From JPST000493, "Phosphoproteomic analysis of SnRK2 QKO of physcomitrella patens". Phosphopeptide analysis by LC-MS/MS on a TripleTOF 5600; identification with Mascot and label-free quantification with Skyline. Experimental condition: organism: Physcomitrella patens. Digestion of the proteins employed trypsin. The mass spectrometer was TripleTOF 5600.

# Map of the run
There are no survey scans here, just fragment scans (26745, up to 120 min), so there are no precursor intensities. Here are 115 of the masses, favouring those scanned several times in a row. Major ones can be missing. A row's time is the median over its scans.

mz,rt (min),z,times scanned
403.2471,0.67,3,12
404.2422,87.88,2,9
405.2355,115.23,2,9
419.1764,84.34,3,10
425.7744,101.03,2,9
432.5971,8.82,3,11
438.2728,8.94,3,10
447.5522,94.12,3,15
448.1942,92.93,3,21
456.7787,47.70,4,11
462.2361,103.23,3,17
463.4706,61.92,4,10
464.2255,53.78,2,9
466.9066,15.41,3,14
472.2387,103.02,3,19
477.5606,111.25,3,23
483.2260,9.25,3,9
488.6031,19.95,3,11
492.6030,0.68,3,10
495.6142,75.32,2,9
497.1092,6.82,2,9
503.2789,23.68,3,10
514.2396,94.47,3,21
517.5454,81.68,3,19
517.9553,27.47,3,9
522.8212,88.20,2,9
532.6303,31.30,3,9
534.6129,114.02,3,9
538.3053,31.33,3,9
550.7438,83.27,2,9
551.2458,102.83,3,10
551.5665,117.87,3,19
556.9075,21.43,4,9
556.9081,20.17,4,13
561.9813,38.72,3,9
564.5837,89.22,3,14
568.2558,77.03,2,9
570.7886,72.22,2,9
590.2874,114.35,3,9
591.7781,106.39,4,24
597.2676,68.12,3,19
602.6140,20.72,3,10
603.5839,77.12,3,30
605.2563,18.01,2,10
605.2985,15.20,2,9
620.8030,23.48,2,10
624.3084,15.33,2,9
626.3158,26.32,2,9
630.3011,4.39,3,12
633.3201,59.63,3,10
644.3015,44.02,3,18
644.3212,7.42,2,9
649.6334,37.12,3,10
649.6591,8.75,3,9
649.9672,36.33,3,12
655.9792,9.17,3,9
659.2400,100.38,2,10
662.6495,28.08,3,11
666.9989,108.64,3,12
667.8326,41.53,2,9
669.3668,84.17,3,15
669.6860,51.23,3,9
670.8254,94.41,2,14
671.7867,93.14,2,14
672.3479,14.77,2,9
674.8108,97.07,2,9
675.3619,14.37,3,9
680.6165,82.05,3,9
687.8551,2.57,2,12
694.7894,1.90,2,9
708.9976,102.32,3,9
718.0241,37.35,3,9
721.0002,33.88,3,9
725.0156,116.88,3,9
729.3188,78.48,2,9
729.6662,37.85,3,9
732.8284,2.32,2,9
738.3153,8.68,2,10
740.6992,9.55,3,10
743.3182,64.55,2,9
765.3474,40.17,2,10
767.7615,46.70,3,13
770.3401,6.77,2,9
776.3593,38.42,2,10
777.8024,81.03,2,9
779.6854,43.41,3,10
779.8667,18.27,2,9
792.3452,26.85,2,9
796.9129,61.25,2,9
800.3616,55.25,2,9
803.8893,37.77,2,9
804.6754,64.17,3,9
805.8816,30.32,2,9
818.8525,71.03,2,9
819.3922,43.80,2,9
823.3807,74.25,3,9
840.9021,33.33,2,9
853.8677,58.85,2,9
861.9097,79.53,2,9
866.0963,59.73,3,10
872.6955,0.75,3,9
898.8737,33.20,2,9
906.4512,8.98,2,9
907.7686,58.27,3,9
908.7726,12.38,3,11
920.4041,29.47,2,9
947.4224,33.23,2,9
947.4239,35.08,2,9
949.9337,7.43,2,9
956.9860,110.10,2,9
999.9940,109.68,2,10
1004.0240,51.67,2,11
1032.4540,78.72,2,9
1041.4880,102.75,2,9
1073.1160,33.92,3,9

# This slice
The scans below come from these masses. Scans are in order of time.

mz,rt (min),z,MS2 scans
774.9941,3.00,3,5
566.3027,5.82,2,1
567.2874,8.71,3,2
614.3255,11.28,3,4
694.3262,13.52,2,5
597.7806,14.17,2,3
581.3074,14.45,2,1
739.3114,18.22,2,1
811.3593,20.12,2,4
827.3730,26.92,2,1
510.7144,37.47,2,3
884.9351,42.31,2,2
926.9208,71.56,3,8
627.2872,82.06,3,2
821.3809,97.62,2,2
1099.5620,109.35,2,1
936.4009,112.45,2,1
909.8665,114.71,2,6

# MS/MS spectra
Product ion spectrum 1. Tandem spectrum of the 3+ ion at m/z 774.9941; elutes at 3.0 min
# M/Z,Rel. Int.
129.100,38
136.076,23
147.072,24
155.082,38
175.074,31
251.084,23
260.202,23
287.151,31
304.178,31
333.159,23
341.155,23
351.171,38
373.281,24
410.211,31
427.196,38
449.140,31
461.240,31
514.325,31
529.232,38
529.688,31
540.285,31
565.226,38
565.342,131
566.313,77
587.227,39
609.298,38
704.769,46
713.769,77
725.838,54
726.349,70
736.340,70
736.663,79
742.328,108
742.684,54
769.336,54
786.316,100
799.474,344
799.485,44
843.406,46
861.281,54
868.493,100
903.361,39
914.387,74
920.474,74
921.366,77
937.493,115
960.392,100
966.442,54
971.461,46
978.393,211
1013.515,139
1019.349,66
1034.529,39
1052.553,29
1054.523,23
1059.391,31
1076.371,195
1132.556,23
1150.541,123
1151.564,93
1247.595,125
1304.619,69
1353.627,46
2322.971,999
First choice: SSS(+79.97)SM(+15.99)RESAGPPSS(+79.97)PGGSGALLK
Match confidence: doubtful, 30%
Other possibilities: SSSS(+79.97)M(+15.99)RESAGPPSS(+79.97)PGGSGALLK (doubtful, 30%); S(+79.97)SSSM(+15.99)RESAGPPSS(+79.97)PGGSGALLK (doubtful, 10%); SS(+79.97)SSM(+15.99)RESAGPPSS(+79.97)PGGSGALLK (doubtful, 10%); another sequence or form (doubtful, 20%)
The peaks do not settle the modification site.
Peak labels for the leading candidate: 175.074 b2 | 373.281 y3 | 427.196 internal PGGSGA | 449.140 internal PPSS(+79.97) | 529.688 b10-H2O 2+ | 587.227 b11 2+ | 713.769 b14-H3PO4 2+ | 742.328 parent-H3PO4 3+ | 799.474 y9 | 861.281 b7 | 868.493 y10-H3PO4 | 921.366 b9-H3PO4 | 978.393 b10-H3PO4 | 1019.349 b9 | 1052.553 y12-H3PO4 | 1076.371 b10 | 1132.556 y12-H2O | 1150.541 y12 | 1247.595 y13 | 1304.619 y14 | 2322.971 parent

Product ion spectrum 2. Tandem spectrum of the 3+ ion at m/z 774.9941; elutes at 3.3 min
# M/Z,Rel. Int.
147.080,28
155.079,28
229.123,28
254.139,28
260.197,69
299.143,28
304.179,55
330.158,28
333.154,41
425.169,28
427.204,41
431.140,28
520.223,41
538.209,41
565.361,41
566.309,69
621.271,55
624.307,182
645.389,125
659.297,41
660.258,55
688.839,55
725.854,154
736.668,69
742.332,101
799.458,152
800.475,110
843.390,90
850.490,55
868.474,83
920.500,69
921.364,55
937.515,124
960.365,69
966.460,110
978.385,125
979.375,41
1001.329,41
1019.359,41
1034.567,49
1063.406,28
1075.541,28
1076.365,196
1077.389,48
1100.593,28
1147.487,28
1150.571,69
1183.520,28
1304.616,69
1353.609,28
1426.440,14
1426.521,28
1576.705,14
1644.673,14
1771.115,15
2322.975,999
First choice: S(+79.97)SSSM(+15.99)RESAGPPSS(+79.97)PGGSGALLK
Match confidence: doubtful, 30%
Other possibilities: SS(+79.97)SSM(+15.99)RESAGPPSS(+79.97)PGGSGALLK (doubtful, 25%); SSS(+79.97)SM(+15.99)RESAGPPSS(+79.97)PGGSGALLK (doubtful, 20%); SSSS(+79.97)M(+15.99)RESAGPPSS(+79.97)PGGSGALLK (doubtful, 15%); another sequence or form (doubtful, 10%)
The peaks do not settle the modification site.
Peak labels for the leading candidate: 260.197 y2 | 431.140 b7 2+ | 624.307 y13 2+ | 645.389 y7 | 742.332 parent-H3PO4 3+ | 799.458 y9 | 868.474 y10-H3PO4 | 921.364 b9-H3PO4 | 966.460 y10 | 978.385 b10-H3PO4 | 1001.329 b9-H2O | 1019.359 b9 | 1076.365 b10 | 1150.571 y12 | 1304.616 y14 | 1426.521 b14-H3PO4

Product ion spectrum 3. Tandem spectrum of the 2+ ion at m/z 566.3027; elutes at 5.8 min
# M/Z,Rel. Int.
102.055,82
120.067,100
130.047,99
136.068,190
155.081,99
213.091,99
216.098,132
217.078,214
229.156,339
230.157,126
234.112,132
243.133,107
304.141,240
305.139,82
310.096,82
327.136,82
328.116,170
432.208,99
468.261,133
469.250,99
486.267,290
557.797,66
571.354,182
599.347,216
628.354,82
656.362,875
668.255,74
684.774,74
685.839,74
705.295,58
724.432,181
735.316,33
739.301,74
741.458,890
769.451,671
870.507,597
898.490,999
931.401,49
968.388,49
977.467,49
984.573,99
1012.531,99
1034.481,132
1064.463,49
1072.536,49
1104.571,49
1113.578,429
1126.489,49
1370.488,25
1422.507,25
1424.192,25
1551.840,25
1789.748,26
First choice: RLESIGLENT
Match confidence: confident, 99%
Peak labels: 102.055 y1-H2O | 120.067 y1 | 216.098 y2-H2O | 217.078 y2-NH3 | 234.112 y2 | 243.133 internal LE | 468.261 b4-H2O | 486.267 b4 | 557.797 parent-NH3 2+ | 571.354 a5 | 599.347 b5 | 656.362 b6 | 741.458 a7 | 769.451 b7 | 898.490 b8 | 1012.531 b9

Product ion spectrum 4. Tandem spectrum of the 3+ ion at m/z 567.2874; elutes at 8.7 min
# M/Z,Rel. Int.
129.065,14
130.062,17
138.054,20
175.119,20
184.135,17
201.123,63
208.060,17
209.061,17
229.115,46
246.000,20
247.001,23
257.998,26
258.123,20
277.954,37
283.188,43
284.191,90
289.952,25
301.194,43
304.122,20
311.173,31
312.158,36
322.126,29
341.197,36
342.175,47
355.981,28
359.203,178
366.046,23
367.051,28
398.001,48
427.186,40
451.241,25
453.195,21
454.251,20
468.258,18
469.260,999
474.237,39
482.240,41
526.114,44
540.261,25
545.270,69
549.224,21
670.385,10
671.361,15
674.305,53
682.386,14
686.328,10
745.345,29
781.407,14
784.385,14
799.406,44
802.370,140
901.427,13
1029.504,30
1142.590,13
First choice: DIESILGAVGAEADPSR
Match confidence: confident, 99%
Peak labels: 175.119 y1 | 201.123 a2 | 229.115 b2 | 341.197 y3-H2O | 342.175 y3-NH3 | 359.203 y3 | 427.186 b4-H2O | 474.237 y4 | 540.261 b5-H2O | 545.270 y5 | 671.361 b6 | 674.305 y6 | 745.345 y7 | 781.407 b8-H2O | 799.406 b8 | 802.370 y8 | 901.427 y9 | 1029.504 y11 | 1142.590 y12

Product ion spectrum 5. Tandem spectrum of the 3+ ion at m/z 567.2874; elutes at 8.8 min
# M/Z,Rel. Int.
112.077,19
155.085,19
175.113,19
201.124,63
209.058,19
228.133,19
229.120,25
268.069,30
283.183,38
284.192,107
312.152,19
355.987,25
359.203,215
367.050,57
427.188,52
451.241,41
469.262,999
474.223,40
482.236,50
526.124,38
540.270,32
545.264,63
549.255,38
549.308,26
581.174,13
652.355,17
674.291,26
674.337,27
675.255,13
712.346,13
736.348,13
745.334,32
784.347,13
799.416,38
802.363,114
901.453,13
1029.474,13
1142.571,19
The same precursor as scan 4 and at about the same time. Recurring here: scan 4's b2, b8, y3, y5, y7, y8 and y12.
First choice: DIESILGAVGAEADPSR
Match confidence: confident, 99%
Peak labels: 201.124 a2 | 228.133 internal GAV | 229.120 b2 | 359.203 y3 | 427.188 b4-H2O | 474.223 y4 | 540.270 b5-H2O | 545.264 y5 | 745.334 y7 | 784.347 y8-H2O | 799.416 b8 | 802.363 y8 | 1029.474 y11 | 1142.571 y12

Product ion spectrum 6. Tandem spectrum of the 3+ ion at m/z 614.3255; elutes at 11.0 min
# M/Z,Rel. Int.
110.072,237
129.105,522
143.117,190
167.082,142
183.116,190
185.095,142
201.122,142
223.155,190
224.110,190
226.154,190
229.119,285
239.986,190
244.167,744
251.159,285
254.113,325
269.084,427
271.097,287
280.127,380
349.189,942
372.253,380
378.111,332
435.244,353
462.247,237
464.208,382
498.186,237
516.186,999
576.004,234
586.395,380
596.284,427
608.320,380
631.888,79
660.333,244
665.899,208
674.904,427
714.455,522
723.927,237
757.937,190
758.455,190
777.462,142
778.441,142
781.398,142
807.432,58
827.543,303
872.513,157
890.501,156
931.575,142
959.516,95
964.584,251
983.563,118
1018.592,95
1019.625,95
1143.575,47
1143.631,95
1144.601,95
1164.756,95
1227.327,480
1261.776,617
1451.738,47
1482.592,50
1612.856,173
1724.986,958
First choice: EVS(+79.97)PSPSLHIQTIKPK
Match confidence: leaning, 70%
Other possibilities: EVSPS(+79.97)PSLHIQTIKPK (doubtful, 25%)
The peaks do not settle the modification site.
Peak labels for the leading candidate: 110.072 Imm-H | 201.122 a2 | 229.119 b2 | 244.167 y2 | 378.111 b3-H2O | 586.395 y5 | 608.320 parent-H2O 3+ | 665.899 y12-H2O 2+ | 674.904 y12 2+ | 714.455 y6 | 757.937 y14-H3PO4 2+ | 827.543 y7 | 1261.776 y11 | 1612.856 y14

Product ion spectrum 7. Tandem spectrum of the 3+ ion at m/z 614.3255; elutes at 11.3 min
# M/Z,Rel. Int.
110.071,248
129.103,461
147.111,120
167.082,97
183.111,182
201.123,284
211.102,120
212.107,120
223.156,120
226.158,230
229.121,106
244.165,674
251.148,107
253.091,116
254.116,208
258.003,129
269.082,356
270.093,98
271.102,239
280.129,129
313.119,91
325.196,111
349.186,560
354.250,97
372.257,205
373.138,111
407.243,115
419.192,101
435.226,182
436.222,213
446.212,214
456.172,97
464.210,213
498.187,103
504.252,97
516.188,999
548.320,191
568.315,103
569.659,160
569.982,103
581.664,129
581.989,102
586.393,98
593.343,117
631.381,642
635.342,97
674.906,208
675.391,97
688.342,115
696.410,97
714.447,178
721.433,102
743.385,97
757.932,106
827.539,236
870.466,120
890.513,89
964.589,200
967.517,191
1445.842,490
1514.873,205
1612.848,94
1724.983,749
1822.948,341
First choice: EVS(+79.97)PSPSLHIQTIKPK
Match confidence: fairly confident, 95%
Other possibilities: EVSPS(+79.97)PSLHIQTIKPK (doubtful, 5%)
The peaks do not settle the modification site.
Peak labels for the leading candidate: 110.071 Imm-H | 129.103 y1-H2O | 147.111 y1 | 201.123 a2 | 229.121 b2 | 244.165 y2 | 354.250 y3-H2O | 372.257 y3 | 548.320 internal PSLHI | 581.664 parent-H3PO4 3+ | 586.393 y5 | 631.381 y11 2+ | 674.906 y12 2+ | 714.447 y6 | 757.932 y14-H3PO4 2+ | 827.539 y7 | 964.589 y8 | 1445.842 y13 | 1514.873 y14-H3PO4 | 1612.848 y14

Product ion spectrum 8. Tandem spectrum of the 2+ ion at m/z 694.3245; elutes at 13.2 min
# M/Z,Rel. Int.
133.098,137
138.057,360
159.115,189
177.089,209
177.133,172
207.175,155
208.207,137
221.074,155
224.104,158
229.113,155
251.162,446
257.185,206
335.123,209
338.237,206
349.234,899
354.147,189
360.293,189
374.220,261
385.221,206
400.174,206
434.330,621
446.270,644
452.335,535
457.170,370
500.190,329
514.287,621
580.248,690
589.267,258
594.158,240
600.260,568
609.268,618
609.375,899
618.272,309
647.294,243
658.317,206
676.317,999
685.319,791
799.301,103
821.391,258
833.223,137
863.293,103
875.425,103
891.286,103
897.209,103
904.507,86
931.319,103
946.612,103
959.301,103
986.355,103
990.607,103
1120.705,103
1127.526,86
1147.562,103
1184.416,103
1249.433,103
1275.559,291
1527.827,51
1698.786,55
First choice: not identified

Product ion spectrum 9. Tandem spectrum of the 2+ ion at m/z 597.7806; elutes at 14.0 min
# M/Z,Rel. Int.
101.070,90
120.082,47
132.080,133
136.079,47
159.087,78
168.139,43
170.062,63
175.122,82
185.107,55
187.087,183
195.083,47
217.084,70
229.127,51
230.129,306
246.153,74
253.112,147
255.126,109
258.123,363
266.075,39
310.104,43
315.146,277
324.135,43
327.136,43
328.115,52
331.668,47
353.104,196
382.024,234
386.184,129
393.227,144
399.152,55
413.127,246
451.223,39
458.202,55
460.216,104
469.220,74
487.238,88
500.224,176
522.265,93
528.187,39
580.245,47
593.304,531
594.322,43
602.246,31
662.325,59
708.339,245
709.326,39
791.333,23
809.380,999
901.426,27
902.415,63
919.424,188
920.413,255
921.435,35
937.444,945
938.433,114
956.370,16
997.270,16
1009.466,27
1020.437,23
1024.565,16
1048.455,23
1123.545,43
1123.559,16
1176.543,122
First choice: AWQTDAEFAR
Match confidence: confident, 99%
Peak labels: 101.070 Imm-Q | 120.082 Imm-F | 175.122 y1 | 217.084 internal TD | 229.127 y2-NH3 | 230.129 a2 | 246.153 y2 | 258.123 b2 | 315.146 internal WQ | 386.184 b3 | 393.227 y3 | 460.216 y8-H2O 2+ | 469.220 y8 2+ | 487.238 b4 | 522.265 y4 | 593.304 y5 | 602.246 b5 | 708.339 y6 | 809.380 y7 | 919.424 y8-H2O | 920.413 y8-NH3 | 937.444 y8 | 1020.437 b9

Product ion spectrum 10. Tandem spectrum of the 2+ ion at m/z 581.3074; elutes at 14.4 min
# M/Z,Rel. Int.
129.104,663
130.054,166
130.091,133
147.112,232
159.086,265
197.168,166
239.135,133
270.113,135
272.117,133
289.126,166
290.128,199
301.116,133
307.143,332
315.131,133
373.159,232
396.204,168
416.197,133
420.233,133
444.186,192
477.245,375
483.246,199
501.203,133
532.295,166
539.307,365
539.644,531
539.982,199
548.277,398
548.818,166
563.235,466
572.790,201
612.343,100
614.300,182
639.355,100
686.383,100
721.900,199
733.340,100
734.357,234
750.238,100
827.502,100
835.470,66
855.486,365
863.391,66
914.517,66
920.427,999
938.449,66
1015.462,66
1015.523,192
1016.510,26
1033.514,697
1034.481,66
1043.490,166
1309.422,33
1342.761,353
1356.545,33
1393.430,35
First choice: KLGEWAGLC(+57.02)K
Match confidence: confident, 99%
Peak labels: 147.112 y1 | 307.143 y2 | 420.233 y3 | 444.186 internal GEWA | 477.245 y4 | 548.277 y5 | 572.790 parent-NH3 2+ | 734.357 y6 | 855.486 b8 | 863.391 y7 | 920.427 y8 | 1033.514 y9

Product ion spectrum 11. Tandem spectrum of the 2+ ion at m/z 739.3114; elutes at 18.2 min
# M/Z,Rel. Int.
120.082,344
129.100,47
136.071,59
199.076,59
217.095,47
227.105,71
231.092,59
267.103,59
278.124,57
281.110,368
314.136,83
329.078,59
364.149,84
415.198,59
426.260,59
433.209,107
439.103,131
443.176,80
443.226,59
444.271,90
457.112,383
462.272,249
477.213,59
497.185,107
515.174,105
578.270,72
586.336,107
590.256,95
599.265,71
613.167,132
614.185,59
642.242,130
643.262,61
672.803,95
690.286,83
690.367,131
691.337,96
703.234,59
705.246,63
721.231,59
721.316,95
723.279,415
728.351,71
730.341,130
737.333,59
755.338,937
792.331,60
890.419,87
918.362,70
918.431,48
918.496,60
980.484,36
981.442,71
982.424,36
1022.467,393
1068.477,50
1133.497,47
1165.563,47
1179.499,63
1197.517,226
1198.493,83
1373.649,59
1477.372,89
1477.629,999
First choice: LM(+15.99)HEDIPESEFD
Match confidence: tentative, 50%
Other possibilities: another sequence or form (tentative, 50%)
Peak labels: 120.082 Imm-F | 281.110 y2 | 314.136 internal PES | 497.185 y4 | 590.256 b10-H2O 2+ | 599.265 b10 2+ | 672.803 b11 2+ | 723.279 y6 | 737.333 b6-H2O | 755.338 b6 | 981.442 b8 | 1068.477 b9 | 1179.499 b10-H2O | 1197.517 b10 | 1477.629 parent

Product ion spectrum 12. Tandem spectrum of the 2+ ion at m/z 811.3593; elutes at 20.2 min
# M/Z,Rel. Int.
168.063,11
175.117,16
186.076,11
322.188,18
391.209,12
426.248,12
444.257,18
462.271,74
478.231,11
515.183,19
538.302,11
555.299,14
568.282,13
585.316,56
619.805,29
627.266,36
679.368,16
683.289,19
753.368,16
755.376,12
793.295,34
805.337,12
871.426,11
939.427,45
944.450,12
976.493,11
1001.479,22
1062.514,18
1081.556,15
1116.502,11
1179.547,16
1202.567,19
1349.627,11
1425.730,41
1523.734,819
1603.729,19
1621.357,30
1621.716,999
First choice: VGEGYGYGRPPS(+79.97)FR
Match confidence: fairly confident, 90%
Peak labels: 175.117 y1 | 322.188 y2 | 391.209 y3-H3PO4 | 585.316 y5-H3PO4 | 619.805 y11-H3PO4 2+ | 683.289 y5 | 939.427 b9 | 1116.502 y9 | 1202.567 b12-H3PO4 | 1349.627 b13-H3PO4 | 1621.716 parent

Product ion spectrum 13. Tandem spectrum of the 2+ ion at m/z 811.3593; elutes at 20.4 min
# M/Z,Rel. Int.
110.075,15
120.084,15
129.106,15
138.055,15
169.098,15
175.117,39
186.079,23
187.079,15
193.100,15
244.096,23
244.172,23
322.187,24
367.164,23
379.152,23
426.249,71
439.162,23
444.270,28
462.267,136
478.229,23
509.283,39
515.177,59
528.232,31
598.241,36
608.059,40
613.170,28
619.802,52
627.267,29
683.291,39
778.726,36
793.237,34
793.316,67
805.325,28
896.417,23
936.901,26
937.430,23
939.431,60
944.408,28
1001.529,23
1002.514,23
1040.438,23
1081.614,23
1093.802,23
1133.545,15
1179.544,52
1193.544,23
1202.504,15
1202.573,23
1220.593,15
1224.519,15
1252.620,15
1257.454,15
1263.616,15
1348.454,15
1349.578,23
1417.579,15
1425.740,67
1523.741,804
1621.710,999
Same precursor as scan 12 and at about the same time. The peaks in common include that scan's b9, y1, y2 and y5.
First choice: VGEGYGYGRPPS(+79.97)FR
Match confidence: fairly confident, 90%
Peak labels: 120.084 Imm-F | 175.117 y1 | 322.187 y2 | 619.802 y11-H3PO4 2+ | 683.291 y5 | 896.417 y7 | 939.431 b9 | 1133.545 b11 | 1202.573 b12-H3PO4 | 1621.710 parent

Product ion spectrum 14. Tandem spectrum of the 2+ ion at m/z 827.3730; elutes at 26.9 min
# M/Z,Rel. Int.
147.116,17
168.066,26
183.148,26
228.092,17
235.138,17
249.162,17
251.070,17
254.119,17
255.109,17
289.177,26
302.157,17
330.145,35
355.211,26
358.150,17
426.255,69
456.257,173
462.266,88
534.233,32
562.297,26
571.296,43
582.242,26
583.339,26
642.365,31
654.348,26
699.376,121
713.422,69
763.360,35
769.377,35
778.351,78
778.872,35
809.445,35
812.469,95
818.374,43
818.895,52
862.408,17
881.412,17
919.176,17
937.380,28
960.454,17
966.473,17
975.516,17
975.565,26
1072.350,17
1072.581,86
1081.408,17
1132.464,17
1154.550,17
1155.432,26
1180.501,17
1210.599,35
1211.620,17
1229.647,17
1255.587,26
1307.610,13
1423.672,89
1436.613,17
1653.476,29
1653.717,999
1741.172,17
First choice: ETPSS(+79.97)PYLGSVPSPR
Match confidence: leaning, 75%
Other possibilities: ETPS(+79.97)SPYLGSVPSPR (doubtful, 10%); another sequence or form (doubtful, 15%)
The peaks do not settle the modification site.
Peak labels for the leading candidate: 456.257 y4 | 571.296 y11-H3PO4 2+ | 642.365 y6 | 699.376 y7 | 812.469 y8 | 818.374 parent-H2O 2+ | 937.380 b8-H2O | 975.516 y9 | 1072.581 y10 | 1081.408 b10-H2O | 1180.501 b11-H2O | 1423.672 y13

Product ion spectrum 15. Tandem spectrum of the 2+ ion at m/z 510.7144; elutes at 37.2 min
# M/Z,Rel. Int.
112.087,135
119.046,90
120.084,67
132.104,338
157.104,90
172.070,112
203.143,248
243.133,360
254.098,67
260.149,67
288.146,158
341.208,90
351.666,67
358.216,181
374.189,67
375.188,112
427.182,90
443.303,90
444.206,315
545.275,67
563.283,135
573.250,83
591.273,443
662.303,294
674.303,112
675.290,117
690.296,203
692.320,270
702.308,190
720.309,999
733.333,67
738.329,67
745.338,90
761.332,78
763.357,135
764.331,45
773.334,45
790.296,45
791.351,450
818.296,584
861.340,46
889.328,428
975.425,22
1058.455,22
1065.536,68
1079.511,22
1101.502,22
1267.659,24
First choice: RMSS(+79.97)FEAL
Match confidence: fairly confident, 95%
Peak labels: 120.084 Imm-F | 132.104 y1 | 203.143 y2 | 260.149 a2 | 288.146 b2 | 375.188 b3 | 444.206 b4-H3PO4 | 591.273 b5-H3PO4 | 720.309 b6-H3PO4 | 791.351 b7-H3PO4 | 818.296 b6 | 861.340 a7 | 889.328 b7

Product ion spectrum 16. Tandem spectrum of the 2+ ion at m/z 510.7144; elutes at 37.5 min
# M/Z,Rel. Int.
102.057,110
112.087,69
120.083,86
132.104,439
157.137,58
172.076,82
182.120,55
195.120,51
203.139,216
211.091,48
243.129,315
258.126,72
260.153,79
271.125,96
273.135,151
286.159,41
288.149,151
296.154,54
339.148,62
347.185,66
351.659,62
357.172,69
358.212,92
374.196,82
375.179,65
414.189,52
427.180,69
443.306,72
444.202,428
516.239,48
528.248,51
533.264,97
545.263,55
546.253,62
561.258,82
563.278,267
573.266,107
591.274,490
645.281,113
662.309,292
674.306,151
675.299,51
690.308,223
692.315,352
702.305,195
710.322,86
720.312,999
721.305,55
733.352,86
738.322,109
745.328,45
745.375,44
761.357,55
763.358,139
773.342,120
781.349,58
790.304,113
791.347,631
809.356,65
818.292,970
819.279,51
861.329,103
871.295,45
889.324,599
The same precursor as scan 15 and at about the same time. The peaks in common include scan 15's b2, b3, b6, b7, y1 and y2.
First choice: RMSS(+79.97)FEAL
Match confidence: fairly confident, 90%
Other possibilities: RMS(+79.97)SFEAL (doubtful, 5%)
The peaks do not settle the modification site.
Peak labels for the leading candidate: 112.087 Imm-R-NH3 | 120.083 Imm-F | 132.104 y1 | 203.139 y2 | 260.153 a2 | 271.125 b2-NH3 | 288.149 b2 | 347.185 a3 | 357.172 b3-H2O | 375.179 b3 | 444.202 b4-H3PO4 | 591.274 b5-H3PO4 | 720.312 b6-H3PO4 | 791.347 b7-H3PO4 | 818.292 b6 | 861.329 a7 | 889.324 b7

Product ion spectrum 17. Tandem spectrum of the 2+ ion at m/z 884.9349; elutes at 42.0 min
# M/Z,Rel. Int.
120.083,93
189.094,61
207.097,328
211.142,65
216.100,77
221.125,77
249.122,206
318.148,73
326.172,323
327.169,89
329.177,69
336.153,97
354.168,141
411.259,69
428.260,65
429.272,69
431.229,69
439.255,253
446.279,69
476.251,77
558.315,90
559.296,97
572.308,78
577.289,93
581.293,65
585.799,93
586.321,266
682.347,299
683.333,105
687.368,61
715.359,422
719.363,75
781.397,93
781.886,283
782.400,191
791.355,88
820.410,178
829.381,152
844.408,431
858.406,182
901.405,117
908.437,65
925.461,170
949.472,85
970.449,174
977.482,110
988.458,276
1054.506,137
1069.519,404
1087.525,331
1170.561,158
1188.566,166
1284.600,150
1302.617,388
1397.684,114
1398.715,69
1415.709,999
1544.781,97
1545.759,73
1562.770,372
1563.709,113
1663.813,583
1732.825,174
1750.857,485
First choice: IDPINERSFIC(+57.02)NYK
Match confidence: leaning, 65%
Other possibilities: another sequence or form (doubtful, 35%)
Peak labels: 120.083 Imm-F | 326.172 b3 | 411.259 a4 | 439.255 b4 | 682.347 b6 | 844.408 y6 | 908.437 b8-NH3 | 925.461 b8 | 1069.519 y8-H2O | 1087.525 y8

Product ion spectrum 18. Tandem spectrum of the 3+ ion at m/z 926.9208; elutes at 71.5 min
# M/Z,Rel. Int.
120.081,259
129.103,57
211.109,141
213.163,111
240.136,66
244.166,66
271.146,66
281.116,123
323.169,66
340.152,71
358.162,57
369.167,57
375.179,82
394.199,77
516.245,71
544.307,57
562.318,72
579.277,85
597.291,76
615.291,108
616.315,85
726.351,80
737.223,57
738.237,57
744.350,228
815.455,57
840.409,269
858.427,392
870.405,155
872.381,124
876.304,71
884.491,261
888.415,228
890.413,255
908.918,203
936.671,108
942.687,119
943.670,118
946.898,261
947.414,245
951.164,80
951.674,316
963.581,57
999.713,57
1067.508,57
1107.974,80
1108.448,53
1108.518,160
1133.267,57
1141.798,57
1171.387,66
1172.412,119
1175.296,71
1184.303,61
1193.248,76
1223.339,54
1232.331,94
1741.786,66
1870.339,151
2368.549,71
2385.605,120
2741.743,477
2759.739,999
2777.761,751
First choice: unassigned

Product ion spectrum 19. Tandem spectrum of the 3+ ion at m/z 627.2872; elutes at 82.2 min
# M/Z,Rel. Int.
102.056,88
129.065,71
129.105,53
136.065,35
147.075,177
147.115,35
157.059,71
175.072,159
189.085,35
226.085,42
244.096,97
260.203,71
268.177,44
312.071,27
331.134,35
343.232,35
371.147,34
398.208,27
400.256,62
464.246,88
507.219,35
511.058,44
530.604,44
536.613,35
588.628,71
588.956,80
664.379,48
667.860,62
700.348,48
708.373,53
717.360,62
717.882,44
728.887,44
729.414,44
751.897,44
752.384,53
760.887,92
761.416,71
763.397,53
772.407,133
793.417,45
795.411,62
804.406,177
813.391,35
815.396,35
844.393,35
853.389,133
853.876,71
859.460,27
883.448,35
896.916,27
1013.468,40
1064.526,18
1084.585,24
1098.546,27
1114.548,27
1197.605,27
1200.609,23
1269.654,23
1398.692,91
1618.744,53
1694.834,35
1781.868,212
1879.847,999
First choice: SSSSS(+79.97)SARKEESLGM(+15.99)LK
Match confidence: doubtful, 35%
Other possibilities: SSSS(+79.97)SSARKEESLGM(+15.99)LK (doubtful, 30%); SSSSSS(+79.97)ARKEESLGM(+15.99)LK (doubtful, 20%); another sequence or form (doubtful, 15%)
The peaks do not settle the modification site.
Peak labels for the leading candidate: 102.056 Imm-E | 147.075 a2 | 147.115 y1 | 157.059 b2-H2O | 175.072 b2 | 244.096 b3-H2O | 400.256 y4-CH4SO | 464.246 y4 | 664.379 y6 | 729.414 y7-CH4SO | 760.887 y14-H3PO4 2+ | 793.417 y7 | 804.406 y15-H3PO4 2+ | 844.393 y15-H2O 2+ | 853.389 y15 2+ | 896.916 y16 2+ | 1618.744 y14 | 1694.834 y16-H3PO4 | 1879.847 parent

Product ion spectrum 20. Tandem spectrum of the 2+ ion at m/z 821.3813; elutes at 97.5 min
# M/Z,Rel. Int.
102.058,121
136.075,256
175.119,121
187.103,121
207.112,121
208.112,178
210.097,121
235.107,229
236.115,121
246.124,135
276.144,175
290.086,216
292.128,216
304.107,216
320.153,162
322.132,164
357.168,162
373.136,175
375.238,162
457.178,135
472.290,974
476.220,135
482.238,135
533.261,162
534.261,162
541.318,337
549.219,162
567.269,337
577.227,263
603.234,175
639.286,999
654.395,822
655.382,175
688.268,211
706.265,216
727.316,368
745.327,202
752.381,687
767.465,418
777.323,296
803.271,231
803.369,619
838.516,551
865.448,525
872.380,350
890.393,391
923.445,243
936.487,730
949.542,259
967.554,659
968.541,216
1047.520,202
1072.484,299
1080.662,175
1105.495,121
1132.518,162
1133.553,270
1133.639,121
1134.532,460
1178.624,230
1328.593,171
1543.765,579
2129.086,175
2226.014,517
First choice: SSEC(+57.02)LEALLS(+79.97)PSIR
Match confidence: confident, 99%
Peak labels: 175.119 y1 | 375.238 y3 | 472.290 y4 | 533.261 y9 2+ | 541.318 y5-H3PO4 | 577.227 b5 | 639.286 y5 | 654.395 y6-H3PO4 | 688.268 b6-H2O | 706.265 b6 | 752.381 y6 | 767.465 y7-H3PO4 | 777.323 b7 | 838.516 y8-H3PO4 | 865.448 y7 | 872.380 b8-H2O | 890.393 b8 | 936.487 y8 | 967.554 y9-H3PO4 | 1047.520 y9-H2O | 1072.484 b10-H3PO4 | 1080.662 y10-H3PO4 | 1178.624 y10

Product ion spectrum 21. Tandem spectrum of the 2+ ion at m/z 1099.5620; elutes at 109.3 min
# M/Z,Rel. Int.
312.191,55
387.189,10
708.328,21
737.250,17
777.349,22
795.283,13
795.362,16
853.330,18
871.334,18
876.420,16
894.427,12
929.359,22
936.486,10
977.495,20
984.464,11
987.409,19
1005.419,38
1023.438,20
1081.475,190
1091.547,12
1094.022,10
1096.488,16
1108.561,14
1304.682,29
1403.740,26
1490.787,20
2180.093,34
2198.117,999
First choice: DLVDAGHSVTILTVGEELSDK
Match confidence: fairly confident, 90%
Peak labels: 708.328 b7 | 777.349 y7 | 795.362 b8 | 876.420 y8 | 894.427 b9 | 977.495 y9 | 1108.561 b11 | 1304.682 y12 | 1403.740 y13 | 1490.787 y14 | 2198.117 parent

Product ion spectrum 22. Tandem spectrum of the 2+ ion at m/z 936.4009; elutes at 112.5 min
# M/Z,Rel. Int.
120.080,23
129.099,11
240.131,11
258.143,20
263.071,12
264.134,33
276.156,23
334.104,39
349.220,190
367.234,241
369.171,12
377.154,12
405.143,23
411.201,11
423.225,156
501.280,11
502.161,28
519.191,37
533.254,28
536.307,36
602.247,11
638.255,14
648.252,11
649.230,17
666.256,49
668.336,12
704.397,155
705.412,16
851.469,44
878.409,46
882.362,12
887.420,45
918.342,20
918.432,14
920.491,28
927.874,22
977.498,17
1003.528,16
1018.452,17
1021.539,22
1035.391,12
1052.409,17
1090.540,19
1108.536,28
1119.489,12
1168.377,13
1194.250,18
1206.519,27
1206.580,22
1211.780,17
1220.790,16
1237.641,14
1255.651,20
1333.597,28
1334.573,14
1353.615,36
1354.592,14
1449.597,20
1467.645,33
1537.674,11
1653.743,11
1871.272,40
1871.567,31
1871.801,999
First choice: AM(+15.99)DANFSTS(+79.97)FPAIFEK
Match confidence: fairly confident, 90%
Peak labels: 120.080 Imm-F | 258.143 y2-H2O | 276.156 y2 | 334.104 b3 | 405.143 b4 | 423.225 y3 | 502.161 b5-NH3 | 519.191 b5 | 536.307 y4 | 648.252 b6-H2O | 649.230 b6-NH3 | 666.256 b6 | 704.397 y6 | 851.469 y7 | 887.420 parent-H3PO4 2+ | 920.491 y8-H3PO4 | 927.874 parent-NH3 2+ | 1018.452 y8 | 1021.539 y9-H3PO4 | 1255.651 y11-H3PO4 | 1353.615 y11 | 1449.597 b13 | 1467.645 y12 | 1653.743 y14 | 1871.801 parent

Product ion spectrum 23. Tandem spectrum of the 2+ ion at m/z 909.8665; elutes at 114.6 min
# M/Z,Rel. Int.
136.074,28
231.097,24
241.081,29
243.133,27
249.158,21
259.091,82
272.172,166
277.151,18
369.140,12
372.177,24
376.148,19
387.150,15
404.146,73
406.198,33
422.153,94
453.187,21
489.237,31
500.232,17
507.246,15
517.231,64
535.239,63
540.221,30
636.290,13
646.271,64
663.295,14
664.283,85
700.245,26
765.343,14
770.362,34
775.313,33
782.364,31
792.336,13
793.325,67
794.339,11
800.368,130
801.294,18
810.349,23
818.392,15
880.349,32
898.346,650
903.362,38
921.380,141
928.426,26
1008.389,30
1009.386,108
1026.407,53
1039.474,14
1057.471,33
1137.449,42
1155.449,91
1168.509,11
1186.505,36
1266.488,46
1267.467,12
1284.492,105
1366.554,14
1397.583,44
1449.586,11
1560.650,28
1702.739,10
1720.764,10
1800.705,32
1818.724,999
First choice: EEYLEEQPTC(+57.02)ST(+79.97)PR
Match confidence: confident, 98%
Peak labels: 136.074 Imm-Y | 231.097 a2 | 241.081 b2-H2O | 243.133 internal LE | 259.091 b2 | 272.172 y2 | 369.140 internal EEQ-H2O | 372.177 internal LEE | 387.150 internal EEQ | 404.146 b3-H2O | 406.198 internal EYL | 422.153 b3 | 453.187 y3 | 500.232 internal LEEQ | 507.246 a4 | 517.231 b4-H2O | 535.239 b4 | 540.221 y4 | 636.290 a5 | 646.271 b5-H2O | 664.283 b5 | 700.245 y5 | 775.313 b6-H2O | 793.325 b6 | 800.368 y7-H3PO4 | 801.294 y6 | 880.349 y7-H2O | 898.346 y7 | 903.362 b7-H2O | 921.380 b7 | 928.426 y8-H3PO4 | 1008.389 y8-H2O | 1009.386 y8-NH3 | 1026.407 y8 | 1057.471 y9-H3PO4 | 1137.449 y9-H2O | 1155.449 y9 | 1186.505 y10-H3PO4 | 1266.488 y10-H2O | 1267.467 y10-NH3 | 1284.492 y10 | 1366.554 b11 | 1397.583 y11 | 1449.586 b12-H3PO4 | 1560.650 y12 | 1818.724 parent

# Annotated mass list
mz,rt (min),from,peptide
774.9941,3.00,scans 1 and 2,SSS(+79.97)SM(+15.99)RESAGPPSS(+79.97)PGGSGALLK (site uncertain)
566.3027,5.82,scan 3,RLESIGLENT
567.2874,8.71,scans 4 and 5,DIESILGAVGAEADPSR
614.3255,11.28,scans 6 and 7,EVS(+79.97)PSPSLHIQTIKPK (site uncertain)
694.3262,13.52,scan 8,unknown
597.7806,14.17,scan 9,AWQTDAEFAR
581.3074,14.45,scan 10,KLGEWAGLC(+57.02)K
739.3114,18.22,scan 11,LM(+15.99)HEDIPESEFD (uncertain)
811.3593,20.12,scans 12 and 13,VGEGYGYGRPPS(+79.97)FR
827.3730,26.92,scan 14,ETPSS(+79.97)PYLGSVPSPR (site uncertain)
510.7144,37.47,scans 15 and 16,RMSS(+79.97)FEAL
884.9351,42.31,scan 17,IDPINERSFIC(+57.02)NYK (uncertain)
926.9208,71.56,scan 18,unknown
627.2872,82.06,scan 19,SSSSS(+79.97)SARKEESLGM(+15.99)LK (site uncertain)
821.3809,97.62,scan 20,SSEC(+57.02)LEALLS(+79.97)PSIR
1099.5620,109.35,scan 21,DLVDAGHSVTILTVGEELSDK
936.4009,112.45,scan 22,AM(+15.99)DANFSTS(+79.97)FPAIFEK
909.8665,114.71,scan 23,EEYLEEQPTC(+57.02)ST(+79.97)PR